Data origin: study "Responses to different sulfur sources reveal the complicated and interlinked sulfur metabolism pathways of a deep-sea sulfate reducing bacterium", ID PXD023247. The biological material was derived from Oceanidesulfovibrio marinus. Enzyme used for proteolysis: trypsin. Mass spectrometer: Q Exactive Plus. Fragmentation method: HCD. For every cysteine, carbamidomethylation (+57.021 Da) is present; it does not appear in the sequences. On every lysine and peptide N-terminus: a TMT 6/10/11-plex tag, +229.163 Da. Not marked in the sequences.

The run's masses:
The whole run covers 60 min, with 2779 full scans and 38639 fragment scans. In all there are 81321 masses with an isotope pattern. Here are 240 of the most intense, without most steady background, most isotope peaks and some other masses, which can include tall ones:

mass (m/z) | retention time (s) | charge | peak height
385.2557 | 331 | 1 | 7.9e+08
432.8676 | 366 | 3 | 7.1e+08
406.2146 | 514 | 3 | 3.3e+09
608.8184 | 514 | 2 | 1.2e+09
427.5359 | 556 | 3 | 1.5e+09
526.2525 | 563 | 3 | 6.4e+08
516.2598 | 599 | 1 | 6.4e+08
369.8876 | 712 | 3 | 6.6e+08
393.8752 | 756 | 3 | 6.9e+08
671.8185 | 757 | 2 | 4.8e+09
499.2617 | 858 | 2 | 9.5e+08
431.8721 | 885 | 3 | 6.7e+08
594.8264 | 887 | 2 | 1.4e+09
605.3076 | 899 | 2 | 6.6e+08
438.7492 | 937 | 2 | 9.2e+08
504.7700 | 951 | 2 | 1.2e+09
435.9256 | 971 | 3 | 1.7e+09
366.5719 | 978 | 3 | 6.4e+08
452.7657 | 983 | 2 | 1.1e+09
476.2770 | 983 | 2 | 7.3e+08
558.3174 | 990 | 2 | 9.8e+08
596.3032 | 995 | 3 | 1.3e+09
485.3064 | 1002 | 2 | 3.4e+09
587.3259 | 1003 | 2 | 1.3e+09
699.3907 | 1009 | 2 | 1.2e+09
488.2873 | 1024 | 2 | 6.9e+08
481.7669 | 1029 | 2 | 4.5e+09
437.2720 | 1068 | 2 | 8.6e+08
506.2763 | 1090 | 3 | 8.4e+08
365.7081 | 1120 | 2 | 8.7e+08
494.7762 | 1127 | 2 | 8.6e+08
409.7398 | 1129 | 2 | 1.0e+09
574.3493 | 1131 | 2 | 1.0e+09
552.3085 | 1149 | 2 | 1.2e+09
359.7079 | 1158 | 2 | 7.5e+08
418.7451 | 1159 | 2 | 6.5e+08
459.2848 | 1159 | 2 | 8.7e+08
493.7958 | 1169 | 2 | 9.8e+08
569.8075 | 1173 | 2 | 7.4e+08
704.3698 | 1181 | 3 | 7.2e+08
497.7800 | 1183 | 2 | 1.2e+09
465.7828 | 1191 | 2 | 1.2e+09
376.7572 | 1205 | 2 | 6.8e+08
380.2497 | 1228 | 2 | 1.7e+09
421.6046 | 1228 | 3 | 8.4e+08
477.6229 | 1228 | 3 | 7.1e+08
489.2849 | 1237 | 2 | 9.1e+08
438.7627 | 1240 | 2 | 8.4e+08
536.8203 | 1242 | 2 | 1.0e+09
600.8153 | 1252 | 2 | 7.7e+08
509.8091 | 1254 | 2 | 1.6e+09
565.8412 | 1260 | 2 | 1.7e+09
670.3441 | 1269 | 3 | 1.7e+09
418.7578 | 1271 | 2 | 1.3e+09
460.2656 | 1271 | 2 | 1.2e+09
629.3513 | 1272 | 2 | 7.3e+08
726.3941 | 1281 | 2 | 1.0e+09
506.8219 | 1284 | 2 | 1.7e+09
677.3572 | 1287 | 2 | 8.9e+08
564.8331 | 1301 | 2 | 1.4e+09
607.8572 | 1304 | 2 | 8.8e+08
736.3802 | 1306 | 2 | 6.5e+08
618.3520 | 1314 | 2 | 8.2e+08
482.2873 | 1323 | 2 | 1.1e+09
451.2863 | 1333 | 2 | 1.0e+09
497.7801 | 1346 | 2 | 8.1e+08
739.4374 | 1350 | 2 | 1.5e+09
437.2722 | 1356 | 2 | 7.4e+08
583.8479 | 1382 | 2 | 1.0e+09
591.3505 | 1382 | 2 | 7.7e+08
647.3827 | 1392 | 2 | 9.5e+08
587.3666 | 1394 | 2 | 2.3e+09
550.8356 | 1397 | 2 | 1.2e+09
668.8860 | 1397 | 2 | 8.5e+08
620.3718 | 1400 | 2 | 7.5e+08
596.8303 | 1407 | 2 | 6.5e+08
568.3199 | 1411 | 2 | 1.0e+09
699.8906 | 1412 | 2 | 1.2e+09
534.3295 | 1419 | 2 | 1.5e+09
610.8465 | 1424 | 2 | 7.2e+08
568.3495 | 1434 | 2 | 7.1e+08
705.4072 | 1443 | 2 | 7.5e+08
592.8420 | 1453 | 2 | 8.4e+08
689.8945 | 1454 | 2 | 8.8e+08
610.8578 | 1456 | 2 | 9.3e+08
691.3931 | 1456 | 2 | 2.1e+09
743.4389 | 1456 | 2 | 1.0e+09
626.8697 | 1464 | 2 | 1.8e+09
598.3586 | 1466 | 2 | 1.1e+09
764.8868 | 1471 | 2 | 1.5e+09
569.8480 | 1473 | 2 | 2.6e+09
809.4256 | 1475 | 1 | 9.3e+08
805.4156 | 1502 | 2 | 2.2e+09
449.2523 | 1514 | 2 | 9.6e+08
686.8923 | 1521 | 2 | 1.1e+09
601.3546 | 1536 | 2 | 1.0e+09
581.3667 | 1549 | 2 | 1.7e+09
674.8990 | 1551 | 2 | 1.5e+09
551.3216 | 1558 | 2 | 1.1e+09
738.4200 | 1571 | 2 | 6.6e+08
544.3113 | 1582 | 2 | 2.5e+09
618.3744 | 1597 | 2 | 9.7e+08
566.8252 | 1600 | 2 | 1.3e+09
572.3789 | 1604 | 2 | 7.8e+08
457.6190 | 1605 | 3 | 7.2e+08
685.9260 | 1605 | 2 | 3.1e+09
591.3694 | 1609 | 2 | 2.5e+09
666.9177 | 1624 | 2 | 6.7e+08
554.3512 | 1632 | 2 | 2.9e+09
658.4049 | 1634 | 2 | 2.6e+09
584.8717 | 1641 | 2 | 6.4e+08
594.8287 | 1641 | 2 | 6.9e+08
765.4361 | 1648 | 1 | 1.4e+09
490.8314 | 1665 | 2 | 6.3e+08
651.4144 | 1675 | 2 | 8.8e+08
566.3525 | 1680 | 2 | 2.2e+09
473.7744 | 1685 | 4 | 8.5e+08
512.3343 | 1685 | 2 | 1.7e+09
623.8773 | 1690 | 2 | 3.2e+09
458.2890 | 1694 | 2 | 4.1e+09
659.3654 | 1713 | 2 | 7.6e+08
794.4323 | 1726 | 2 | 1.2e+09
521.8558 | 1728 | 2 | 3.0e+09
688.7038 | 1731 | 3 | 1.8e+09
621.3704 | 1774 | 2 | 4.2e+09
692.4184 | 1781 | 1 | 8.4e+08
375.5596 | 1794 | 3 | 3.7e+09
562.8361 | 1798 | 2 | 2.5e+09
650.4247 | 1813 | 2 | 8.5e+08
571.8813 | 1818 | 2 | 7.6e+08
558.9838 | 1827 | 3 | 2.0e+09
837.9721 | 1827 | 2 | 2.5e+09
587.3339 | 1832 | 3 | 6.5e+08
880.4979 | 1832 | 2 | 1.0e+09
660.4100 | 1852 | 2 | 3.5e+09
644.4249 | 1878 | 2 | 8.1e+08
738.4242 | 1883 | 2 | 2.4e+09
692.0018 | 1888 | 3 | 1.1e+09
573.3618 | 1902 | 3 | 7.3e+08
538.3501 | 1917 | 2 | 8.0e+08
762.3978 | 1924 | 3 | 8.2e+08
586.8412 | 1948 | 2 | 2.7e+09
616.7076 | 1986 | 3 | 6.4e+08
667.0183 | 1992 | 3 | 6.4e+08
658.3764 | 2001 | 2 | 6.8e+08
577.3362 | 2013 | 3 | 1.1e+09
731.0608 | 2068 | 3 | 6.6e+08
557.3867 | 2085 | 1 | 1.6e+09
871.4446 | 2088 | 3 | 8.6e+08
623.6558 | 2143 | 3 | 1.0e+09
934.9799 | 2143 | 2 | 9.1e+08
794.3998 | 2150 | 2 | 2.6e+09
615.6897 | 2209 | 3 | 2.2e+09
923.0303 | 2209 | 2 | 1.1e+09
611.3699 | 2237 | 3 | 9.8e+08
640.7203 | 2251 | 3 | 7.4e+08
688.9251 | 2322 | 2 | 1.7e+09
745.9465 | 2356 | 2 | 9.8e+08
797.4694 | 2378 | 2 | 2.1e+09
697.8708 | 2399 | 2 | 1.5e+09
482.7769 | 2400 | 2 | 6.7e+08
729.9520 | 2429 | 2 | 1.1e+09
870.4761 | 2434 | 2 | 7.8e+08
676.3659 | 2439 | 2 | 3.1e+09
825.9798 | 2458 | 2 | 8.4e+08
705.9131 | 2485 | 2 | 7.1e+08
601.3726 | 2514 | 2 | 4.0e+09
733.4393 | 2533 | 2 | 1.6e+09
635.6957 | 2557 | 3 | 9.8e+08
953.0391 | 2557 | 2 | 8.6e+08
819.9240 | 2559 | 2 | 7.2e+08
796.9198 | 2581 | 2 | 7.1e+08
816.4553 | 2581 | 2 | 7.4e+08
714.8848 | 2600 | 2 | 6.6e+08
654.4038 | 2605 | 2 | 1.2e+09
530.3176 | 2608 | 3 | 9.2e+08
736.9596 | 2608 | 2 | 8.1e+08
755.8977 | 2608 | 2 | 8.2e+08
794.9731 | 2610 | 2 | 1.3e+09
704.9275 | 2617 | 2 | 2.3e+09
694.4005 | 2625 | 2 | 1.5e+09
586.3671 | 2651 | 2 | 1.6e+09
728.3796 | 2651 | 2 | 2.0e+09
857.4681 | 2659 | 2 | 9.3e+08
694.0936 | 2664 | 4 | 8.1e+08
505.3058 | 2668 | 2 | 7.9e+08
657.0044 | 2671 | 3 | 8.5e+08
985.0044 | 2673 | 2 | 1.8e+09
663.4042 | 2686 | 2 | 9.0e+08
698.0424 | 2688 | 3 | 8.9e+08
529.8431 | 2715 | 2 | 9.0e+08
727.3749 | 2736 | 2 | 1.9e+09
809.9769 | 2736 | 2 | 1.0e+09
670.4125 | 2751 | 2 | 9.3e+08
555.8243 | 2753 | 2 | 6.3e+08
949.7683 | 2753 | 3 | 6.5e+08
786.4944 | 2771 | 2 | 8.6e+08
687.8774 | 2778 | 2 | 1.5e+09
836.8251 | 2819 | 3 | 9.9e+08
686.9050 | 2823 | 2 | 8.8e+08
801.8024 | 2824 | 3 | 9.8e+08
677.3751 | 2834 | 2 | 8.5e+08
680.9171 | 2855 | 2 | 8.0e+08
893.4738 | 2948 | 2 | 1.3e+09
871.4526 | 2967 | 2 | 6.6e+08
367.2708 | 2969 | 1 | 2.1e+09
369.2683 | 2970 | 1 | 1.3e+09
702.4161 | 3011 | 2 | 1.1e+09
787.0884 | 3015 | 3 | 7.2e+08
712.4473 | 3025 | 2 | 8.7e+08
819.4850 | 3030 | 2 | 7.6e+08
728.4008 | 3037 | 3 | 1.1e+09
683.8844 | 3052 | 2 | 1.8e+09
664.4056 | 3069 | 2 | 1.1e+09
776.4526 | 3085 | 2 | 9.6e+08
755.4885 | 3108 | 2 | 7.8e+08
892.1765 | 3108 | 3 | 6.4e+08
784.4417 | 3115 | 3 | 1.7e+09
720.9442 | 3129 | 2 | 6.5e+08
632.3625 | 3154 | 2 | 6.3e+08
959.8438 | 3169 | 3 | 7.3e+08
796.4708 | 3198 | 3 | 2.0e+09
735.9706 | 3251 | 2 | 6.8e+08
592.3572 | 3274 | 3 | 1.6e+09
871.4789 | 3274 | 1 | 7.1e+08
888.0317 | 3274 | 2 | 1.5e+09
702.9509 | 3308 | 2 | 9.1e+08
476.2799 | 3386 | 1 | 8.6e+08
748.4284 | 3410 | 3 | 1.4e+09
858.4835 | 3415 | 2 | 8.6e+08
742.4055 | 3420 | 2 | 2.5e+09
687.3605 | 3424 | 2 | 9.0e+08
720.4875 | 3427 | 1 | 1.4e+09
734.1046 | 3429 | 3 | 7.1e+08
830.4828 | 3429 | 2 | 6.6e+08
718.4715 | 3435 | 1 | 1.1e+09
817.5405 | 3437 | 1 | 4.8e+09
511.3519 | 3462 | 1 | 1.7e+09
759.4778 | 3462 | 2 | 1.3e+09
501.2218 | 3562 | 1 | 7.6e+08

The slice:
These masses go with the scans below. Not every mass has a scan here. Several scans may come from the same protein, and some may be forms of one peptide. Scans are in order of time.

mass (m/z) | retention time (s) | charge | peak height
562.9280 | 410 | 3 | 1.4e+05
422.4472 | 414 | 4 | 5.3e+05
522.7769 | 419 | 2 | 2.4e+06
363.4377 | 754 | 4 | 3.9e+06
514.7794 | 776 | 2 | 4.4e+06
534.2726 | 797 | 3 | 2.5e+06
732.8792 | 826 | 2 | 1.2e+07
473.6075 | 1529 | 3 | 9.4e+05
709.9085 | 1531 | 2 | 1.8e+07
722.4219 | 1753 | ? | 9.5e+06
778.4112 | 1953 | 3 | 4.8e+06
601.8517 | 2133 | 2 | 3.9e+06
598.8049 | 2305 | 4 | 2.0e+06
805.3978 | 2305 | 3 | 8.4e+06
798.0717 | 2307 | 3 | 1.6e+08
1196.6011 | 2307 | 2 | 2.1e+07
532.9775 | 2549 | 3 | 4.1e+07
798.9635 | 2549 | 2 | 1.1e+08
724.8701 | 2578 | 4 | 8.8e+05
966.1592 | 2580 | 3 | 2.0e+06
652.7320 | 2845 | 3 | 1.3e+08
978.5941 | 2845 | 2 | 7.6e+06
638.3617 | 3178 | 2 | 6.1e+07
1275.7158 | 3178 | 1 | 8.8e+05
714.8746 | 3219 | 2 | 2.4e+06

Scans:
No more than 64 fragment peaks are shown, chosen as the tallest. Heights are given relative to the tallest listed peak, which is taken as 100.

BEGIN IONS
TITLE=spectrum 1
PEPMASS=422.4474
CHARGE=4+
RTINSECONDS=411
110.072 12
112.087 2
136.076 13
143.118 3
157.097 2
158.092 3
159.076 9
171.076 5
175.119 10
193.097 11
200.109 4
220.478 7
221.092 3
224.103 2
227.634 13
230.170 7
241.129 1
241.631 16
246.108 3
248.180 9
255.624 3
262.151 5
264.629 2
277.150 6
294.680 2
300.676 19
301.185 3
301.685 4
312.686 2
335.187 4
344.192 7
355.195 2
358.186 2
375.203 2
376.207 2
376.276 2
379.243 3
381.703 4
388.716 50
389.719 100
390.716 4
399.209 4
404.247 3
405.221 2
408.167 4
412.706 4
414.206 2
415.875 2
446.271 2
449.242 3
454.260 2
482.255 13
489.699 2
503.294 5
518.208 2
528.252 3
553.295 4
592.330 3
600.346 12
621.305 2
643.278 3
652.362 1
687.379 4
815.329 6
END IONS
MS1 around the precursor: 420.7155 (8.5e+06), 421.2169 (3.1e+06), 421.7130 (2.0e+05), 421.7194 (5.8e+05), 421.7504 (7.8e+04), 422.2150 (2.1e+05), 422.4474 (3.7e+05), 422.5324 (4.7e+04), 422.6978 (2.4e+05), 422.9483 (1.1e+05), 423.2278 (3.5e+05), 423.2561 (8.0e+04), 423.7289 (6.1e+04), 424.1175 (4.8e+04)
Fragment assignments: 175.119 y1 +R; 262.151 y2 +S; 399.209 y3 +H; 200.109 y3 2+; 528.252 y4 +E; 264.629 y4 2+; 643.278 y5 +D; 815.329 y7 +GD; 408.167 y7 2+; 489.699 y8 2+ +Y; 518.208 y9 2+ +G; 482.255 b2 +DH; 241.631 b2 2+; 553.295 b3 +A; 277.150 b3 2+; 652.362 b4 +V; 355.195 b5 2+ +G; 158.092 y1-NH3; 255.624 y4-H2O 2+; 454.260 a2; 110.072 immonium H; 112.087 immonium R-NH3; 136.076 immonium Y; 230.170 whole tag
ID: DHAVGYGDDEHSR - 99%

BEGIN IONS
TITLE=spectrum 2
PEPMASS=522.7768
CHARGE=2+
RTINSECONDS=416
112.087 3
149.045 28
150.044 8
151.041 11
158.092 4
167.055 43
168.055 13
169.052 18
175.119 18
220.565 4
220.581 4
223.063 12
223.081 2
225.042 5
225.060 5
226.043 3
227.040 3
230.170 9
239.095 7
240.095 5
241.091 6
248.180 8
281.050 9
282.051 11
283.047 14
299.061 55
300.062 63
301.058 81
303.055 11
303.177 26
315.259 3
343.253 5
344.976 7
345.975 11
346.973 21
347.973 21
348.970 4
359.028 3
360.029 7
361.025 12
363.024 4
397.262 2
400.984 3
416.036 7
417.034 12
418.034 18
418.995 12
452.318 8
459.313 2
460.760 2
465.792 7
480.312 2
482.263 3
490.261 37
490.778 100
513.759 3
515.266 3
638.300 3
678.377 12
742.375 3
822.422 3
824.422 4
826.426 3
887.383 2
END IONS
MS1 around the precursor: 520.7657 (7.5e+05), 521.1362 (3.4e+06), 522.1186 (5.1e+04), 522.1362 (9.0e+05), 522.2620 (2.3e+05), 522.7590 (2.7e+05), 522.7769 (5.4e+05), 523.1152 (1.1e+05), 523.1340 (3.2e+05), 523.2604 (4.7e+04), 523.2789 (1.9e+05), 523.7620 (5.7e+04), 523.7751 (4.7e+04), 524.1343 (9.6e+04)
Fragment assignments: 175.119 y1 +R; 303.177 y3 +GA; 343.253 b1 +L; 480.312 b2 +H; 742.375 b4 +M[Oxidation]D; 158.092 y1-NH3; 638.300 y6-CH4SO; 678.377 b4-CH4SO; 315.259 a1; 452.318 a2; 490.778 p-CH4SO 2+; 112.087 immonium R-NH3; 230.170 whole tag
ID: LHM[Oxidation]DGAR - 90%

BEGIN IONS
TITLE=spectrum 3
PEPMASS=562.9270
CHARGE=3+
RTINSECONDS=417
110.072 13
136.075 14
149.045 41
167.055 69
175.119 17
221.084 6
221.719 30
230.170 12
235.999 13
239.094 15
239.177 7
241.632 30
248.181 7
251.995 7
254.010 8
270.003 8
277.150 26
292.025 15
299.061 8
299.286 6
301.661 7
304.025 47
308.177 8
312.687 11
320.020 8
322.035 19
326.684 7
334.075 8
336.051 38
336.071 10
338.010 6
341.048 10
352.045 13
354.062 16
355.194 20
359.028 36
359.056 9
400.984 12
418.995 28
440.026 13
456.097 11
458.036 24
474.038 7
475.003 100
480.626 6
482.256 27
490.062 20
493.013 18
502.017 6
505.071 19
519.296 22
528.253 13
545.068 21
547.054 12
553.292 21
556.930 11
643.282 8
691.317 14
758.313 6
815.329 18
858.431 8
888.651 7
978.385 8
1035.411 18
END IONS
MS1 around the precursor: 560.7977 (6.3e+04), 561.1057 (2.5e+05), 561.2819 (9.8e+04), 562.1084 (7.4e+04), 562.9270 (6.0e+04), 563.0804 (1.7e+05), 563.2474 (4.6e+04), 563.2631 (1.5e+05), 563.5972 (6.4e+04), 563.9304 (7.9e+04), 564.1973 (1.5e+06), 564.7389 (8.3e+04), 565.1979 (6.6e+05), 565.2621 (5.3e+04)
Same neutral mass as scan 1, at another charge and at about the same time. The peaks in common include scan 1's b2 2+, b3, b3 2+, b5 2+, y1, y4, y5 and y7.
Fragment assignments: 175.119 y1 +R; 528.253 y4 +EHS; 643.282 y5 +D; 758.313 y6 +D; 815.329 y7 +G; 978.385 y8 +Y; 1035.411 y9 +G; 482.256 b2 +DH; 241.632 b2 2+; 553.292 b3 +A; 277.150 b3 2+; 326.684 b4 2+ +V; 355.194 b5 2+ +G; 556.930 p-H2O 3+; 110.072 immonium H; 136.075 immonium Y; 230.170 whole tag
ID: DHAVGYGDDEHSR - 99%

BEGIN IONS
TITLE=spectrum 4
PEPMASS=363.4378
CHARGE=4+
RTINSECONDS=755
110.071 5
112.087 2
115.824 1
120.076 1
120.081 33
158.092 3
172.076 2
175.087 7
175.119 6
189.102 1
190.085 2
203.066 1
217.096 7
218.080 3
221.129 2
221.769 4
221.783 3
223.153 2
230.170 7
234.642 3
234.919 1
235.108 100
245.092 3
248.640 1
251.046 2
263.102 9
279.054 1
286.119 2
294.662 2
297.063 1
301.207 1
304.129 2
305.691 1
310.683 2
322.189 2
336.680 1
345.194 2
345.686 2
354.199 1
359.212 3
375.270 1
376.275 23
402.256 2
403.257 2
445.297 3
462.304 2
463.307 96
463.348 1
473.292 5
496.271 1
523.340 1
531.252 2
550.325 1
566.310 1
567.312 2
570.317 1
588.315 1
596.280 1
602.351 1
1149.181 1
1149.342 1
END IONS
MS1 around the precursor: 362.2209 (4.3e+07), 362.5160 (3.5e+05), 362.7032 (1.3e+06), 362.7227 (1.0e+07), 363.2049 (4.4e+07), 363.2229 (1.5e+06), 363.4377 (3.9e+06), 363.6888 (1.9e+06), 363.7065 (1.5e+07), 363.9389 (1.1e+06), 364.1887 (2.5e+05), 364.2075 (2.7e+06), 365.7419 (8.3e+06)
Fragment assignments: none made
ID: none found

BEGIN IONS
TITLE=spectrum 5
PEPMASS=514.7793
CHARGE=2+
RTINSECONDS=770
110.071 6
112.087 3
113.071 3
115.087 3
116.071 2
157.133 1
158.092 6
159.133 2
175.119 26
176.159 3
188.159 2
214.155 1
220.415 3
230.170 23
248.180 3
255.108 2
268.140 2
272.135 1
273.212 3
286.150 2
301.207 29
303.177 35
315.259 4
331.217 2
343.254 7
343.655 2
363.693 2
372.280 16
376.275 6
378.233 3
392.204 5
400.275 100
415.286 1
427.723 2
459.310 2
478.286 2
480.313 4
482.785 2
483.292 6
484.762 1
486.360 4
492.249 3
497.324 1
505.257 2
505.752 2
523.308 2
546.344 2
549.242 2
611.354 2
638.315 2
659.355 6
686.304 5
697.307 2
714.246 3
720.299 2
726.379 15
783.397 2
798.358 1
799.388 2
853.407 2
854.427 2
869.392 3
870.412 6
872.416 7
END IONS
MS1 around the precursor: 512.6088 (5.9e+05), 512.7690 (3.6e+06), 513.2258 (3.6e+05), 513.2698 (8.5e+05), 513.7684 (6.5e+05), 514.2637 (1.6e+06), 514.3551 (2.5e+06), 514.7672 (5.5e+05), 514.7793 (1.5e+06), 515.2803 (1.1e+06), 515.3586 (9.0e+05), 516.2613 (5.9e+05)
Relative to scan 2, this peptide measures about 15.99 Da lighter. Shared peaks include that scan's b1, b2, y1 and y3. Shifted by that mass: that scan's b4 to 726.379.
Fragment assignments: 175.119 y1 +R; 303.177 y3 +GA; 549.242 y5 +MD; 686.304 y6 +H; 343.655 y6 2+; 343.254 b1 +L; 480.313 b2 +H; 611.354 b3 +M; 726.379 b4 +D; 363.693 b4 2+; 783.397 b5 +G; 392.204 b5 2+; 427.723 b6 2+ +A; 158.092 y1-NH3; 286.150 y3-NH3; 315.259 a1; 110.071 immonium H; 112.087 immonium R-NH3; 230.170 whole tag
ID: LHMDGAR - 99%

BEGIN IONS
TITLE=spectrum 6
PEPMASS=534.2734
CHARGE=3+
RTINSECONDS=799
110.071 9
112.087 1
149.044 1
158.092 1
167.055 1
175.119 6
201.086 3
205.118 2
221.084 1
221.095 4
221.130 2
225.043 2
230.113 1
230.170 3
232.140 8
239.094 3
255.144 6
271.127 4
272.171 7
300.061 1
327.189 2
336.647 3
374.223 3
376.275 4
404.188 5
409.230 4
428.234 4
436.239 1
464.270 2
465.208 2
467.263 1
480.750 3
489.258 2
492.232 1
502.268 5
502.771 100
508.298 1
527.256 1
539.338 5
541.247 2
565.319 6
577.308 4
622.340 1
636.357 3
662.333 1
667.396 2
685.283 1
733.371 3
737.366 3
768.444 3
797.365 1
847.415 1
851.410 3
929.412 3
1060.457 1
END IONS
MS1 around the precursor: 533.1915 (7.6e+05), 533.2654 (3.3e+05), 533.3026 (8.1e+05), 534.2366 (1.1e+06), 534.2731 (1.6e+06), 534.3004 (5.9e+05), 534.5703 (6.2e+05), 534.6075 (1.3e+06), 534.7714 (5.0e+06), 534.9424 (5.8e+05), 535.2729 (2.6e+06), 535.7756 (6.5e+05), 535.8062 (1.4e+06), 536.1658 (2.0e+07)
Fragment assignments: 175.119 y1 +R; 272.171 y2 +P; 409.230 y3 +H; 205.118 y3 2+; 508.298 y4 +V; 565.319 y5 +G; 636.357 y6 +A; 464.270 b2 +SF; 622.340 b4 +AS; 737.366 b5 +D; 851.410 b6 +N; 158.092 y1-NH3; 255.144 y2-NH3; 733.371 y7-NH3; 847.415 y8-NH3; 110.071 immonium H; 112.087 immonium R-NH3; 230.170 whole tag
ID: SFASDNNAGVHPR - 99%

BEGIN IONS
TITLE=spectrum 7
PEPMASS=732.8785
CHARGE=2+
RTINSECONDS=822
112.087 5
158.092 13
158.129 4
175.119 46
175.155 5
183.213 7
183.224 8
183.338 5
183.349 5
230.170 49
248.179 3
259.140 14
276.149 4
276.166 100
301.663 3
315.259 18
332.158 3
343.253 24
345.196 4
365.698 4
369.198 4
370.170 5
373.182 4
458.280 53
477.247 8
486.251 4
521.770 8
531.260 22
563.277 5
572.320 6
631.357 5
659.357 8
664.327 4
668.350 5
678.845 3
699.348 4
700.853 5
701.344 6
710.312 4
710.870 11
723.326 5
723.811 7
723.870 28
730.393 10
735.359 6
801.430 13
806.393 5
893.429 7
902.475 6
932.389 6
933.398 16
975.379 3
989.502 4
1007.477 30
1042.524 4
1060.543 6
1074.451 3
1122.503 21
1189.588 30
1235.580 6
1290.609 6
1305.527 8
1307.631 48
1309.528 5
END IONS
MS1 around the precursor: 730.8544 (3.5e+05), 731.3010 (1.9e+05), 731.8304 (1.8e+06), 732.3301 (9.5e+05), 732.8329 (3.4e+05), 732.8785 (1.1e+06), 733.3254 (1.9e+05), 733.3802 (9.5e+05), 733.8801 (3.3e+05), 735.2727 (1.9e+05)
Fragment assignments: 175.119 y1 +R; 276.166 y2 +T; 563.277 y5 +SAE; 664.327 y6 +T; 735.359 y7 +A; 806.393 y8 +A; 893.429 y9 +S; 1007.477 y10 +N; 1122.503 y11 +D; 343.253 b1 +I; 458.280 b2 +D; 572.320 b3 +N; 659.357 b4 +S; 730.393 b5 +A; 801.430 b6 +A; 902.475 b7 +T; 989.502 b8 +S; 1060.543 b9 +A; 1189.588 b10 +E; 158.092 y1-NH3; 259.140 y2-NH3; 1042.524 b9-H2O; 315.259 a1; 631.357 a4; 723.870 p-H2O 2+; 112.087 immonium R-NH3; 230.170 whole tag
ID: IDNSAATSAETR - 99%

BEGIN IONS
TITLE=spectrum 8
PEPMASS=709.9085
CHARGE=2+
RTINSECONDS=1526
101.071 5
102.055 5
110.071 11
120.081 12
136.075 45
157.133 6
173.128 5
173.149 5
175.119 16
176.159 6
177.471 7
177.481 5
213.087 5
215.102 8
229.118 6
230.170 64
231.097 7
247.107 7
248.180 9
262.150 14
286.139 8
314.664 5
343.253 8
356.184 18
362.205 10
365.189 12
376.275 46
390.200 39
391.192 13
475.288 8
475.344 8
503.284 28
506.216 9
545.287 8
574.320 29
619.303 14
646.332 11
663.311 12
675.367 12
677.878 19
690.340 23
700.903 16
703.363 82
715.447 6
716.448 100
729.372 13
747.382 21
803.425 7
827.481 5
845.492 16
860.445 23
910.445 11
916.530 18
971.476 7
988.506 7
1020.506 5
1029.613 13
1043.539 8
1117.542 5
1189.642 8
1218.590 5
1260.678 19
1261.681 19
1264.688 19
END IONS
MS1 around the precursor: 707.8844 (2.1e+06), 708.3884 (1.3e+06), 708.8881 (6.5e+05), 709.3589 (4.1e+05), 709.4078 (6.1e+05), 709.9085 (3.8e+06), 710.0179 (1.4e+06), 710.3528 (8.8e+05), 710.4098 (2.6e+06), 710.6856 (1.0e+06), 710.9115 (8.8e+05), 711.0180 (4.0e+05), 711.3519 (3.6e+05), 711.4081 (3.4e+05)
Fragment assignments: 376.275 y1 +K; 475.344 y2 +V; 716.448 y5 +PGS; 845.492 y6 +E; 916.530 y7 +A; 1029.613 y8 +L; 390.200 b1 +C; 503.284 b2 +L; 574.320 b3 +A; 703.363 b4 +E; 1043.539 b8; 827.481 y6-H2O; 362.205 a1; 475.288 a2; 675.367 a4; 700.903 p-H2O 2+; 102.055 immonium E; 230.170 whole tag
ID: CLAEPGSVK - 99%
Probably co-isolated: SGGNTTYTEQGLALDESR/3 at m/z 710.02, with 175.119 y1; 262.150 y2; 391.192 y3; 506.216 y4; 545.287 b4; 619.303 y5; 646.332 b5; 690.340 y6; 747.382 b6; 803.425 y7; 860.445 y8; 910.445 b7; 988.506 y9; 1117.542 y10; 1218.590 y11

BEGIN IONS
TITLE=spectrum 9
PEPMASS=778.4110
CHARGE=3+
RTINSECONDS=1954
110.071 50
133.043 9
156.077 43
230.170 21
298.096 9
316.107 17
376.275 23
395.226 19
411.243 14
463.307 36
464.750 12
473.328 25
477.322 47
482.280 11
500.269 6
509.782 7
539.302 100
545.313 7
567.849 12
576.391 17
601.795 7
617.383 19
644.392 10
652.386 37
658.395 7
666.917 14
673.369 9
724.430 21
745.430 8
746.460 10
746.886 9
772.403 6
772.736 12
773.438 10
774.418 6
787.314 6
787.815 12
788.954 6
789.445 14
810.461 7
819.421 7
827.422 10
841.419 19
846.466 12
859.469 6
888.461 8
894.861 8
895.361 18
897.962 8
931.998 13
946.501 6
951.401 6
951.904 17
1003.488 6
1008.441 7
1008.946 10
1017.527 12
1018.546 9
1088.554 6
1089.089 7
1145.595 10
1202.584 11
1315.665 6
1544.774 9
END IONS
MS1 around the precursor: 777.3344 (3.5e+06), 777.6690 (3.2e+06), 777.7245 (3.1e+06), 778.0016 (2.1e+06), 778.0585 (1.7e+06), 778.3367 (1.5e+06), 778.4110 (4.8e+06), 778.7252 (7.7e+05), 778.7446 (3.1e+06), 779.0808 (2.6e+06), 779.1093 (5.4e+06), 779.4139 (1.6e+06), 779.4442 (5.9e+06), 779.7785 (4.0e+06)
Fragment assignments: none made
ID: no confident match

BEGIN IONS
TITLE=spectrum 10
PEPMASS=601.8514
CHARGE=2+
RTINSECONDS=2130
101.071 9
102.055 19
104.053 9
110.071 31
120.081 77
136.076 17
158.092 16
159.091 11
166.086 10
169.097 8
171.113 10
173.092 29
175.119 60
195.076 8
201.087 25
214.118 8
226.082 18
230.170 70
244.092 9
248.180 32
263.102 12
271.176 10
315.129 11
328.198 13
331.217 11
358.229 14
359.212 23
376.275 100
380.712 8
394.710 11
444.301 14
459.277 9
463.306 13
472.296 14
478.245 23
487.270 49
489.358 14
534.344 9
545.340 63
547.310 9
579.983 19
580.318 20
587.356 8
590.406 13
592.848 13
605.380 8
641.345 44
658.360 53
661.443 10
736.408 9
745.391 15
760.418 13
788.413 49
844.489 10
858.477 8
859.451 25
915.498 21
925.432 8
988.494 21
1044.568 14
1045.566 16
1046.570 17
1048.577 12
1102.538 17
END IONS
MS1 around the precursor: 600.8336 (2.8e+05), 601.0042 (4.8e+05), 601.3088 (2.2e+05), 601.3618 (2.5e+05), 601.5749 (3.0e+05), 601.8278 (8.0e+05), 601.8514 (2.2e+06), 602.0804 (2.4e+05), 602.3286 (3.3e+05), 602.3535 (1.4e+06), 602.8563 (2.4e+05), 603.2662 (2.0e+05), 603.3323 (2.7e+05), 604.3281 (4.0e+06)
Fragment assignments: 175.119 y1 +R; 545.340 y5; 844.489 y8 +LAD; 359.212 b1 +E; 472.296 b2 +L; 658.360 b4 +AD; 745.391 b5 +S; 858.477 b6 +L; 915.498 b7 +G; 158.092 y1-NH3; 271.176 y2-NH3; 328.198 y3-NH3; 331.217 a1; 444.301 a2; 592.848 p-H2O 2+; 102.055 immonium E; 230.170 whole tag
ID: ELADSLGLR - 99%

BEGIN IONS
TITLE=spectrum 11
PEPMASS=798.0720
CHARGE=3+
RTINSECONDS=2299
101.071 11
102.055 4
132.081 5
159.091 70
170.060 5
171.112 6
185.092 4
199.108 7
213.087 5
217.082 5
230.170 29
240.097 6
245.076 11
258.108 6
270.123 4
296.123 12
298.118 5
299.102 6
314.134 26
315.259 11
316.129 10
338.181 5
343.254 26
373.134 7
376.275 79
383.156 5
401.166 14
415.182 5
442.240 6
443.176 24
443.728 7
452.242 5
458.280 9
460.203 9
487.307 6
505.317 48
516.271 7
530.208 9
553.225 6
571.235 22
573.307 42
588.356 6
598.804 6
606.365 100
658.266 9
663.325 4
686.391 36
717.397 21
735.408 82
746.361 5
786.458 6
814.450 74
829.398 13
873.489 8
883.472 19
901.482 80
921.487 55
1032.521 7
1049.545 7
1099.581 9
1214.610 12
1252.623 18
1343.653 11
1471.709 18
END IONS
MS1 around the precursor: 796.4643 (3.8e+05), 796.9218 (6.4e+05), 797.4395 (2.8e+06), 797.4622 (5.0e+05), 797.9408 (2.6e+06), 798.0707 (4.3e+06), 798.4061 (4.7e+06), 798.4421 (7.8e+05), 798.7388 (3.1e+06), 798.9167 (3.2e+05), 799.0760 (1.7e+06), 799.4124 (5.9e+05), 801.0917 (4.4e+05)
Fragment assignments: 376.275 y1 +K; 505.317 y2 +E; 606.365 y3 +T; 735.408 y4 +E; 921.487 y5 +W; 1049.545 y6 +Q; 746.361 y10 2+; 343.254 b1 +L; 458.280 b2 +D; 573.307 b3 +D; 686.391 b4 +I; 814.450 b5 +Q; 901.482 b6 +S; 1099.581 b8 +PT; 1214.610 b9 +D; 1343.653 b10 +E; 1471.709 b11 +Q; 487.307 y2-H2O; 588.356 y3-H2O; 717.397 y4-H2O; 452.242 y5-H2O 2+; 1032.521 y6-NH3; 516.271 y6-H2O 2+; 883.472 b6-H2O; 315.259 a1; 786.458 a5; 873.489 a6; 171.112 internal PT-CO; 185.092 internal SP; 199.108 internal PT; 217.082 internal TD; 240.097 internal EQ-H2O; 245.076 internal DE; 258.108 internal EQ; 296.123 internal PTD-H2O; 298.118 internal WE-H2O; 314.134 internal PTD; 316.129 internal WE; 373.134 internal DEQ; 401.166 internal SPTD; 443.176 internal PTDE; 571.235 internal PTDEQ; 101.071 immonium Q; 102.055 immonium E; 159.091 immonium W; 230.170 whole tag
ID: LDDIQSPTDEQWETEK - 99%

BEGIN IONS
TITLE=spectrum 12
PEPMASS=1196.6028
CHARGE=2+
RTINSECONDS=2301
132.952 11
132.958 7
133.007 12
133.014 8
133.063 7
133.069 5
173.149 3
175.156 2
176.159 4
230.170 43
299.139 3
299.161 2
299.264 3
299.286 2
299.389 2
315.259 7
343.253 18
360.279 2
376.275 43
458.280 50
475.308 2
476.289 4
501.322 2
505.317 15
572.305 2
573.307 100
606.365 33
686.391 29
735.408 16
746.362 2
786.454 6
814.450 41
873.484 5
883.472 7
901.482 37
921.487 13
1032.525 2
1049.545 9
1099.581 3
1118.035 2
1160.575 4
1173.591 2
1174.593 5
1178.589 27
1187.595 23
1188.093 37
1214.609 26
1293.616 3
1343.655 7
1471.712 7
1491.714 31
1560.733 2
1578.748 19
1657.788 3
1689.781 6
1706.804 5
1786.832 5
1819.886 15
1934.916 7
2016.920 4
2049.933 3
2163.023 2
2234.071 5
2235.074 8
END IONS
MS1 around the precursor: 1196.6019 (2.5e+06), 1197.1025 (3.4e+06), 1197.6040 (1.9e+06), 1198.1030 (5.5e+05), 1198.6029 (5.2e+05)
Same neutral mass as scan 11, at another charge and at about the same time. Shared peaks include scan 11's b11, y1, y2, y3, y4, y5, y6 and y10 2+.
Fragment assignments: 376.275 y1 +K; 505.317 y2 +E; 606.365 y3 +T; 735.408 y4 +E; 921.487 y5 +W; 1049.545 y6 +Q; 1178.589 y7 +E; 1293.616 y8 +D; 1491.714 y10 +PT; 746.362 y10 2+; 1578.748 y11 +S; 1706.804 y12 +Q; 1819.886 y13 +I; 1934.916 y14 +D; 2049.933 y15 +D; 343.253 b1 +L; 458.280 b2 +D; 573.307 b3 +D; 686.391 b4 +I; 814.450 b5 +Q; 901.482 b6 +S; 1099.581 b8 +PT; 1214.609 b9 +D; 1343.655 b10 +E; 1471.712 b11 +Q; 1657.788 b12 +W; 1786.832 b13 +E; 2016.920 b15 +TE; 1032.525 y6-NH3; 1160.575 y7-H2O; 1560.733 y11-H2O; 1689.781 y12-NH3; 883.472 b6-H2O; 315.259 a1; 786.454 a5; 873.484 a6; 1187.595 p-H2O 2+; 1188.093 p-NH3 2+; 230.170 whole tag
ID: LDDIQSPTDEQWETEK - 99%

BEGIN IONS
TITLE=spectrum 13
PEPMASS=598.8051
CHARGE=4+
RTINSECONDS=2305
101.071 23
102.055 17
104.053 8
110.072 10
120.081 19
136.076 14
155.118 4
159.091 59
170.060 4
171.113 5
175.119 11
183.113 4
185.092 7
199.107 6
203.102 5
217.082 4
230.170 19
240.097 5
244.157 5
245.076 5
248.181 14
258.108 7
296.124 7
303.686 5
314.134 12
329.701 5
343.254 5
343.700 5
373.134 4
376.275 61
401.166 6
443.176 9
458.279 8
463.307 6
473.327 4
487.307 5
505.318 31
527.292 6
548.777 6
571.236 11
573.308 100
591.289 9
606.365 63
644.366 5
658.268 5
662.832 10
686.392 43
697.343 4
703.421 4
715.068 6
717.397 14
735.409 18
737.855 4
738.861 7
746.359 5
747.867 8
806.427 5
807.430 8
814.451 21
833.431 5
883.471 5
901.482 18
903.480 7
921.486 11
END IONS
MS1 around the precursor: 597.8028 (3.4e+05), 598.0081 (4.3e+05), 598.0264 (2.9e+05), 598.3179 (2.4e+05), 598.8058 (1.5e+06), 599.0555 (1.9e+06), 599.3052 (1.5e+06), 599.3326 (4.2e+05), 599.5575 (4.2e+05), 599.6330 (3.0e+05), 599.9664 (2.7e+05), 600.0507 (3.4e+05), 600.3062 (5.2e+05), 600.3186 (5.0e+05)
The same neutral mass as scan 12, at another charge and at about the same time. Recurring here: that scan's b5, b6, y1, y2, y3, y4, y5 and y10 2+.
Fragment assignments: 376.275 y1 +K; 505.318 y2 +E; 606.365 y3 +T; 303.686 y3 2+; 735.409 y4 +E; 921.486 y5 +W; 746.359 y10 2+; 343.254 b1 +L; 458.279 b2 +D; 573.308 b3 +D; 686.392 b4 +I; 814.451 b5 +Q; 901.482 b6 +S; 487.307 y2-H2O; 244.157 y2-H2O 2+; 717.397 y4-H2O; 903.480 y5-H2O; 737.855 y10-NH3 2+; 883.471 b6-H2O; 171.113 internal PT-CO; 185.092 internal SP; 199.107 internal PT; 217.082 internal TD; 240.097 internal EQ-H2O; 245.076 internal DE; 258.108 internal EQ; 296.124 internal PTD-H2O; 314.134 internal PTD; 373.134 internal DEQ; 401.166 internal SPTD; 443.176 internal PTDE; 571.236 internal PTDEQ; 101.071 immonium Q; 102.055 immonium E; 159.091 immonium W; 230.170 whole tag
ID: LDDIQSPTDEQWETEK - 99%

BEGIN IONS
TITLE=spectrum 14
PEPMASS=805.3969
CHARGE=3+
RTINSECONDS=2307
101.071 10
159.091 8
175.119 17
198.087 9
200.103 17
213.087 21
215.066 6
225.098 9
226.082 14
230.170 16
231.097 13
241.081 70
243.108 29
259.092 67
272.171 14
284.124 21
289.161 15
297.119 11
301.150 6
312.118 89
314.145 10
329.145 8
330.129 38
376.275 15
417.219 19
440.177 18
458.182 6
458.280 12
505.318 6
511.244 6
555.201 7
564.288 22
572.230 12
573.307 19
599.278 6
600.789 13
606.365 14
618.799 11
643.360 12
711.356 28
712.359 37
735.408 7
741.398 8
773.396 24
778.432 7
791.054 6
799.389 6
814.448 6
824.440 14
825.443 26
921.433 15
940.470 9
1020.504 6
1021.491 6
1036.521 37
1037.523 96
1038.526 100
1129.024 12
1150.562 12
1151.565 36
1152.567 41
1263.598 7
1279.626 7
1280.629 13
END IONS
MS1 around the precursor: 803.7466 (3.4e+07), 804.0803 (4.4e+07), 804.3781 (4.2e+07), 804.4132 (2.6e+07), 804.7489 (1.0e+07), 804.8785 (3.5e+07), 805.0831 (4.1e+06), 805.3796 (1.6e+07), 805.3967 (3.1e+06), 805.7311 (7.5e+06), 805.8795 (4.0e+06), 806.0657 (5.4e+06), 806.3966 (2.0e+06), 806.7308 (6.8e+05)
Fragment assignments: 376.275 y1 +K; 505.318 y2 +E; 606.365 y3 +T; 735.408 y4 +E; 600.789 y7 2+ +E[Cation:Na]QW; 921.433 y13 2+; 458.280 b2 +LD; 573.307 b3 +D; 814.448 b5 +IQ; 799.389 p-H2O 3+; 101.071 immonium Q; 159.091 immonium W; 230.170 whole tag
ID: LDDIQSPTDEQWETEK with a sodium ion in place of a proton (+21.982 Da); the site is not settled - 40%

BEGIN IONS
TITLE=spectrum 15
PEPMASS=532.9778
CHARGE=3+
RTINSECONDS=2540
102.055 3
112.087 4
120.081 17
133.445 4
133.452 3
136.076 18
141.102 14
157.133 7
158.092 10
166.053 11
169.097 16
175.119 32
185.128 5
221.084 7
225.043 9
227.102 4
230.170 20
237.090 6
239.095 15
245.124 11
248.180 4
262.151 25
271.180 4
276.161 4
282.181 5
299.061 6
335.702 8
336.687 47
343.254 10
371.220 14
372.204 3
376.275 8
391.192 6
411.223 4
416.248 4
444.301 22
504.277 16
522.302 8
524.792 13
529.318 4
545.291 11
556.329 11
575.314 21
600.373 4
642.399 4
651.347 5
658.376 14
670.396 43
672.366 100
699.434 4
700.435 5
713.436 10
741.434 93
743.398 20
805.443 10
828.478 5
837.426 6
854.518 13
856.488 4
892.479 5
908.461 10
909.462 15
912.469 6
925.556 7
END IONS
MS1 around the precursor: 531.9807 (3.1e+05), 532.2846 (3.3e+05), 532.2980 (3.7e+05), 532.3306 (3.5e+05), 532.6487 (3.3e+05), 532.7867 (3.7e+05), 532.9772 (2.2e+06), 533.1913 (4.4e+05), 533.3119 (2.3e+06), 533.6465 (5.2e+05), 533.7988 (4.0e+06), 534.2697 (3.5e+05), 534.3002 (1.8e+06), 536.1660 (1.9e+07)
Fragment assignments: 175.119 y1 +R; 262.151 y2 +S; 391.192 y3 +E; 504.277 y4 +L; 575.314 y5 +A; 672.366 y6 +P; 336.687 y6 2+; 743.398 y7 +A; 372.204 y7 2+; 856.488 y8 +I; 343.254 b1 +I; 444.301 b2 +T; 670.396 b4 +PE; 741.434 b5 +A; 854.518 b6 +I; 925.556 b7 +A; 158.092 y1-NH3; 245.124 y2-NH3; 642.399 a4; 713.436 a5; 141.102 internal AP-CO; 157.133 internal AI-CO; 169.097 internal AP; 185.128 internal AI; 227.102 internal PE; 282.181 internal IAP; 411.223 internal PEAI; 102.055 immonium E; 112.087 immonium R-NH3; 230.170 whole tag
ID: ITPEAIAPALESR - 99%

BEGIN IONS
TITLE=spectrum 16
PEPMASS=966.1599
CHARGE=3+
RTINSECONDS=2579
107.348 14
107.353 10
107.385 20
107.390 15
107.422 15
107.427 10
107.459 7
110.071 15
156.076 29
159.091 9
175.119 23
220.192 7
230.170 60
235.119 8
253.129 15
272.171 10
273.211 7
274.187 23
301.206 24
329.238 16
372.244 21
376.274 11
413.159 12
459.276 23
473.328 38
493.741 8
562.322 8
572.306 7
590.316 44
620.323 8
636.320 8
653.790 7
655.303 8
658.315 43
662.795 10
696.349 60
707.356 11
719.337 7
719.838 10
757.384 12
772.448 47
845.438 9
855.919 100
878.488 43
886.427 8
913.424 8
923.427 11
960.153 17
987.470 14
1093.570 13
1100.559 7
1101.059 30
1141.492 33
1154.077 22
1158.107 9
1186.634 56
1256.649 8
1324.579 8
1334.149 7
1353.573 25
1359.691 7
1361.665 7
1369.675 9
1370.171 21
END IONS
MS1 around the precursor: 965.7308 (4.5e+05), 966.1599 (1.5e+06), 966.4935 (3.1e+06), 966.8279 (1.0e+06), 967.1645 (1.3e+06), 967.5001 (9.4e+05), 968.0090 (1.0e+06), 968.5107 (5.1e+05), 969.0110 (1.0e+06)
Fragment assignments: 175.119 y1 +R; 696.349 y5; 1141.492 y9; 1353.573 y11 +PD; 855.919 y12 2+ +K; 913.424 y13 2+ +D; 1154.077 y18 2+; 301.206 b1 +A; 372.244 b2 +A; 459.276 b3 +S; 590.316 b4 +M; 845.438 b7 +PAS; 1186.634 b10 +IID; 772.448 b11 2+ +K; 878.488 b13 2+ +PD; 1101.059 b17 2+; 1361.665 b21 2+; 572.306 b4-H2O; 273.211 a1; 562.322 a4; 960.153 p-H2O 3+; 230.170 whole tag
ID: AASMPASIIDKPDSNEDLFTCR - 99%

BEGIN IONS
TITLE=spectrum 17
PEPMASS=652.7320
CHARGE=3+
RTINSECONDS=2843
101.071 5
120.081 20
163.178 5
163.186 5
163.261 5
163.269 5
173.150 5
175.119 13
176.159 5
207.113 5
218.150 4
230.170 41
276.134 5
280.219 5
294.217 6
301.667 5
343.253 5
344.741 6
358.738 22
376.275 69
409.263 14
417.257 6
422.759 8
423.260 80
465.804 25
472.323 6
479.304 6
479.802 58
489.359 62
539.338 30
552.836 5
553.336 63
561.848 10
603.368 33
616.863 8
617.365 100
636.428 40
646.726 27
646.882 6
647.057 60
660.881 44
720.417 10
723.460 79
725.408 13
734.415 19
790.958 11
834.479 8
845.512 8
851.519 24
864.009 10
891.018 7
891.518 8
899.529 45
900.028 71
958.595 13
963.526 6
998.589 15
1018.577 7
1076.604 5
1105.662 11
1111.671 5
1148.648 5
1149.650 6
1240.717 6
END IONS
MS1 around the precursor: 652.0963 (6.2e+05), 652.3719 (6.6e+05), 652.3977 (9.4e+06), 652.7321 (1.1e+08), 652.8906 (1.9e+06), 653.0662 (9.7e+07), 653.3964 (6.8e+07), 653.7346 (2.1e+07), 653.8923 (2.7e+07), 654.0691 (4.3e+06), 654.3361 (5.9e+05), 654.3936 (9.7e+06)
Fragment assignments: 376.275 y1 +K; 489.359 y2 +L; 636.428 y3 +F; 723.460 y4 +S; 851.519 y5 +Q; 998.589 y6 +F; 1111.671 y7 +L; 1240.717 y8 +E; 294.217 b1 2+ +K; 358.738 b2 2+ +E; 845.512 b3 +E; 423.260 b3 2+; 958.595 b4 +L; 479.802 b4 2+; 1105.662 b5 +F; 553.336 b5 2+; 617.365 b6 2+ +Q; 660.881 b7 2+ +S; 734.415 b8 2+ +F; 790.958 b9 2+ +L; 417.257 y5-H2O 2+; 725.408 b8-H2O 2+; 646.726 p-H2O 3+; 647.057 p-NH3 3+; 276.134 internal FQ; 101.071 immonium Q; 120.081 immonium F; 230.170 whole tag
ID: KEELFQSFLK - 99%

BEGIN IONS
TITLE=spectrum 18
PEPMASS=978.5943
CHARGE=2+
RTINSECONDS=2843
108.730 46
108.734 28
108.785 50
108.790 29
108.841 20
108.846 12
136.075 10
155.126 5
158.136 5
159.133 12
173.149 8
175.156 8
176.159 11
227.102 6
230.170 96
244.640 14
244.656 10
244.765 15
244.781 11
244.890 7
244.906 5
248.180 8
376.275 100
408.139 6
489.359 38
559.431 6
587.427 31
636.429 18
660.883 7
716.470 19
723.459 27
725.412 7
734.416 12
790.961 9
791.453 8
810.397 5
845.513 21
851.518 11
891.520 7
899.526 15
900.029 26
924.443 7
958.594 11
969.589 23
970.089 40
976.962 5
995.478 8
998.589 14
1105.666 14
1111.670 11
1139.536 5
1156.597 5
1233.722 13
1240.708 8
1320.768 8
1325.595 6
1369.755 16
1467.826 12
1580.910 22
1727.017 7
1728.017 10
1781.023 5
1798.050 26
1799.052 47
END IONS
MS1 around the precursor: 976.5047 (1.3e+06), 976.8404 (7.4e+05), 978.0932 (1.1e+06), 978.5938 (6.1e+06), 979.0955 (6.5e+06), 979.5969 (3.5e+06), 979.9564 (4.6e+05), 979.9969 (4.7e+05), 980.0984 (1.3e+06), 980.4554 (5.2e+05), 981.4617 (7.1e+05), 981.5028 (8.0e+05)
Same neutral mass as scan 17, in a different charge state and at about the same time. The peaks in common include scan 17's y1, y2, y3, y4, y5, y6, y7 and y8.
Fragment assignments: 376.275 y1 +K; 489.359 y2 +L; 636.429 y3 +F; 723.459 y4 +S; 851.518 y5 +Q; 998.589 y6 +F; 1111.670 y7 +L; 1240.708 y8 +E; 1369.755 y9 +E; 587.427 b1 +K; 716.470 b2 +E; 845.513 b3 +E; 958.594 b4 +L; 1105.666 b5 +F; 1233.722 b6 +Q; 660.883 b7 2+ +S; 1467.826 b8 +F; 734.416 b8 2+; 1580.910 b9 +L; 790.961 b9 2+; 725.412 b8-H2O 2+; 559.431 a1; 969.589 p-H2O 2+; 230.170 whole tag; 970.089 p-H2O 2+ 13C
ID: KEELFQSFLK - 99%

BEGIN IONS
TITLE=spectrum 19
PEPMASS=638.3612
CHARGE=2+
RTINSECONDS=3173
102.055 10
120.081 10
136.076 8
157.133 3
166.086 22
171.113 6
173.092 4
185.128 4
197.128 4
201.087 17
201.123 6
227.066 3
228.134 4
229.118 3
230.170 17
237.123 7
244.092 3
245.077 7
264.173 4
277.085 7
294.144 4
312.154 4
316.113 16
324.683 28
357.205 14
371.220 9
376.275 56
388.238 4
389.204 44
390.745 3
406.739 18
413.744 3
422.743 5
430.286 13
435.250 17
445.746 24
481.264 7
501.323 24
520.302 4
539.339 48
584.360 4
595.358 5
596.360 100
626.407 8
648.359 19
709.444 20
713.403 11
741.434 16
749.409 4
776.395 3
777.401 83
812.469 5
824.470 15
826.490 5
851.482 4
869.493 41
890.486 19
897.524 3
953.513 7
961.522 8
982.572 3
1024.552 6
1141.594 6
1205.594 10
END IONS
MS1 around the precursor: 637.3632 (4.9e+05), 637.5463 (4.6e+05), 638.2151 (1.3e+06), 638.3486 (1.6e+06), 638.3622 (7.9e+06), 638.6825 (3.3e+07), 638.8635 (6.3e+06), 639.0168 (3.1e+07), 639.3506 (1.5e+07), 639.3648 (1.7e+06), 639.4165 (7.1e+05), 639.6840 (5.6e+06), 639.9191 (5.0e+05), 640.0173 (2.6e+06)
Fragment assignments: 166.086 y1 +F; 237.123 y2 +A; 294.144 y3 +G; 430.286 b2 +SL; 626.407 b4 +PV; 741.434 b5 +D; 812.469 b6 +A; 869.493 b7 +G; 982.572 b8 +L; 851.482 b7-H2O; 120.081 immonium F; 230.170 whole tag
ID: SLPVDAGLGAF - 90%

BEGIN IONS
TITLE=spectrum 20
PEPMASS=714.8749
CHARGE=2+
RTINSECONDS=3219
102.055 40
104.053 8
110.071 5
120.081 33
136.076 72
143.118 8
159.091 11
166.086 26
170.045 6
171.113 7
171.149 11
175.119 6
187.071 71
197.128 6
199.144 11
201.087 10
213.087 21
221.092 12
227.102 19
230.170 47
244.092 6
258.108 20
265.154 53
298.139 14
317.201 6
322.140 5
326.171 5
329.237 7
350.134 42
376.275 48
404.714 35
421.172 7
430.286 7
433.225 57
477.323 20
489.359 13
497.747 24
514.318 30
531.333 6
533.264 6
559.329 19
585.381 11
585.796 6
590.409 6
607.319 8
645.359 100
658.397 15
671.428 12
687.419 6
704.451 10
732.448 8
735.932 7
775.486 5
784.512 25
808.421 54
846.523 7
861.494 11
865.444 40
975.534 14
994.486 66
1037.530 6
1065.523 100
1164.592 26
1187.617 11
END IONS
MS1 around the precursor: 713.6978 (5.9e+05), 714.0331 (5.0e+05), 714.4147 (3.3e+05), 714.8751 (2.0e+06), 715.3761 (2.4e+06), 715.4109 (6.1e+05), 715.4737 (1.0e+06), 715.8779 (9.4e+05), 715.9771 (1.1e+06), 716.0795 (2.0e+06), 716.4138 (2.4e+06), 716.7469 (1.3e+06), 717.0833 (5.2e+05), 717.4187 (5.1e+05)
Fragment assignments: 166.086 y1 +F; 265.154 y2 +V; 514.318 b3 +NGL; 645.359 b4 +M; 808.421 b5 +Y; 865.444 b6 +G; 994.486 b7 +E; 1065.523 b8 +A; 1164.592 b9 +V; 1037.530 a8; 143.118 internal GL-CO; 171.113 internal GL; 171.149 internal VV-CO; 187.071 internal GE; 199.144 internal VV; 201.087 internal EA; 221.092 internal YG; 258.108 internal GEA; 350.134 internal YGE; 421.172 internal YGEA; 102.055 immonium E; 104.053 immonium M; 120.081 immonium F; 136.076 immonium Y; 230.170 whole tag
ID: NGLMYGEAVVF - 99%

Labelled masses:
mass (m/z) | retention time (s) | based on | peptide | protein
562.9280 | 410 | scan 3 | DHAVGYGDDEHSR | Threonine aldolase (A0A6P1ZE43)
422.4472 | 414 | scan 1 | DHAVGYGDDEHSR | Threonine aldolase (A0A6P1ZE43)
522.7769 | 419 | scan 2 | LHM[Oxidation]DGAR | Threonine aldolase (A0A6P1ZE43)
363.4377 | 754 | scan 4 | unassigned | -
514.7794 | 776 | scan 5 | LHMDGAR | Threonine aldolase (A0A6P1ZE43)
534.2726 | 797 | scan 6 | SFASDNNAGVHPR | Threonine aldolase (A0A6P1ZE43)
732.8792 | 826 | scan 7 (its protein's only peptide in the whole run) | IDNSAATSAETR | Uncharacterized protein (A0A6P1ZK23) (rests on one peptide)
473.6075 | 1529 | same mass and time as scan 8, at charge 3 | CLAEPGSVK | 3-phosphoshikimate 1-carboxyvinyltransferase (A0ABX6NGL2)
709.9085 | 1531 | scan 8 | CLAEPGSVK | 3-phosphoshikimate 1-carboxyvinyltransferase (A0ABX6NGL2)
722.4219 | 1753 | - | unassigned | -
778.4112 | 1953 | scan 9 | unassigned | -
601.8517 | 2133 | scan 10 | ELADSLGLR | 3-phosphoshikimate 1-carboxyvinyltransferase (A0ABX6NGL2)
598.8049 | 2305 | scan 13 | LDDIQSPTDEQWETEK | Periplasmic chaperone PpiD (A0A6P1ZM27)
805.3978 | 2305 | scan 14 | LDDIQSPTDEQWETEK with a sodium ion in place of a proton (+21.982 Da) (unlocalised) (only a guess) | Periplasmic chaperone PpiD (A0A6P1ZM27), if the peptide is right
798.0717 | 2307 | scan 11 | LDDIQSPTDEQWETEK | Periplasmic chaperone PpiD (A0A6P1ZM27)
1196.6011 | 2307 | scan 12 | LDDIQSPTDEQWETEK | Periplasmic chaperone PpiD (A0A6P1ZM27)
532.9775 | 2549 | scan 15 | ITPEAIAPALESR | Threonine aldolase (A0A6P1ZE43)
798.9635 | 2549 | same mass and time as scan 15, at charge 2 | ITPEAIAPALESR | Threonine aldolase (A0A6P1ZE43)
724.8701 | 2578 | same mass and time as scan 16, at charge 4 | AASMPASIIDKPDSNEDLFTCR | 3-phosphoshikimate 1-carboxyvinyltransferase (A0ABX6NGL2)
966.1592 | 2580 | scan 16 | AASMPASIIDKPDSNEDLFTCR | 3-phosphoshikimate 1-carboxyvinyltransferase (A0ABX6NGL2)
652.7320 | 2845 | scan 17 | KEELFQSFLK | Periplasmic chaperone PpiD (A0A6P1ZM27)
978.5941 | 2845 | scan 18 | KEELFQSFLK | Periplasmic chaperone PpiD (A0A6P1ZM27)
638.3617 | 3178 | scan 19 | SLPVDAGLGAF | 3-phosphoshikimate 1-carboxyvinyltransferase (A0ABX6NGL2)
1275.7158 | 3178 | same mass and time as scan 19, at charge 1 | SLPVDAGLGAF | 3-phosphoshikimate 1-carboxyvinyltransferase (A0ABX6NGL2)
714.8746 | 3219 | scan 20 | NGLMYGEAVVF | Threonine aldolase (A0A6P1ZE43)

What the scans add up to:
- Scans 1, 2, 3, 5, 6, 15 and 20: 5 peptides of Threonine aldolase (DQK91_20705, A0A6P1ZE43). These scans cover residues 3-15, 26-38, 112-124, 166-172 and 203-213 of its 341 residues.
- Scans 8, 10, 16 and 19: 4 peptides of 3-phosphoshikimate 1-carboxyvinyltransferase (E8L03_09665, A0ABX6NGL2). These scans cover residues 207-215, 342-352 and 431-461 of its 562 residues.
- Scans 11, 12, 13, 17 and 18: 2 peptides of Periplasmic chaperone PpiD (DQK91_00200, A0A6P1ZM27). These scans cover residues 577-592 and 604-613 of its 630 residues. Scan 14 may belong here too.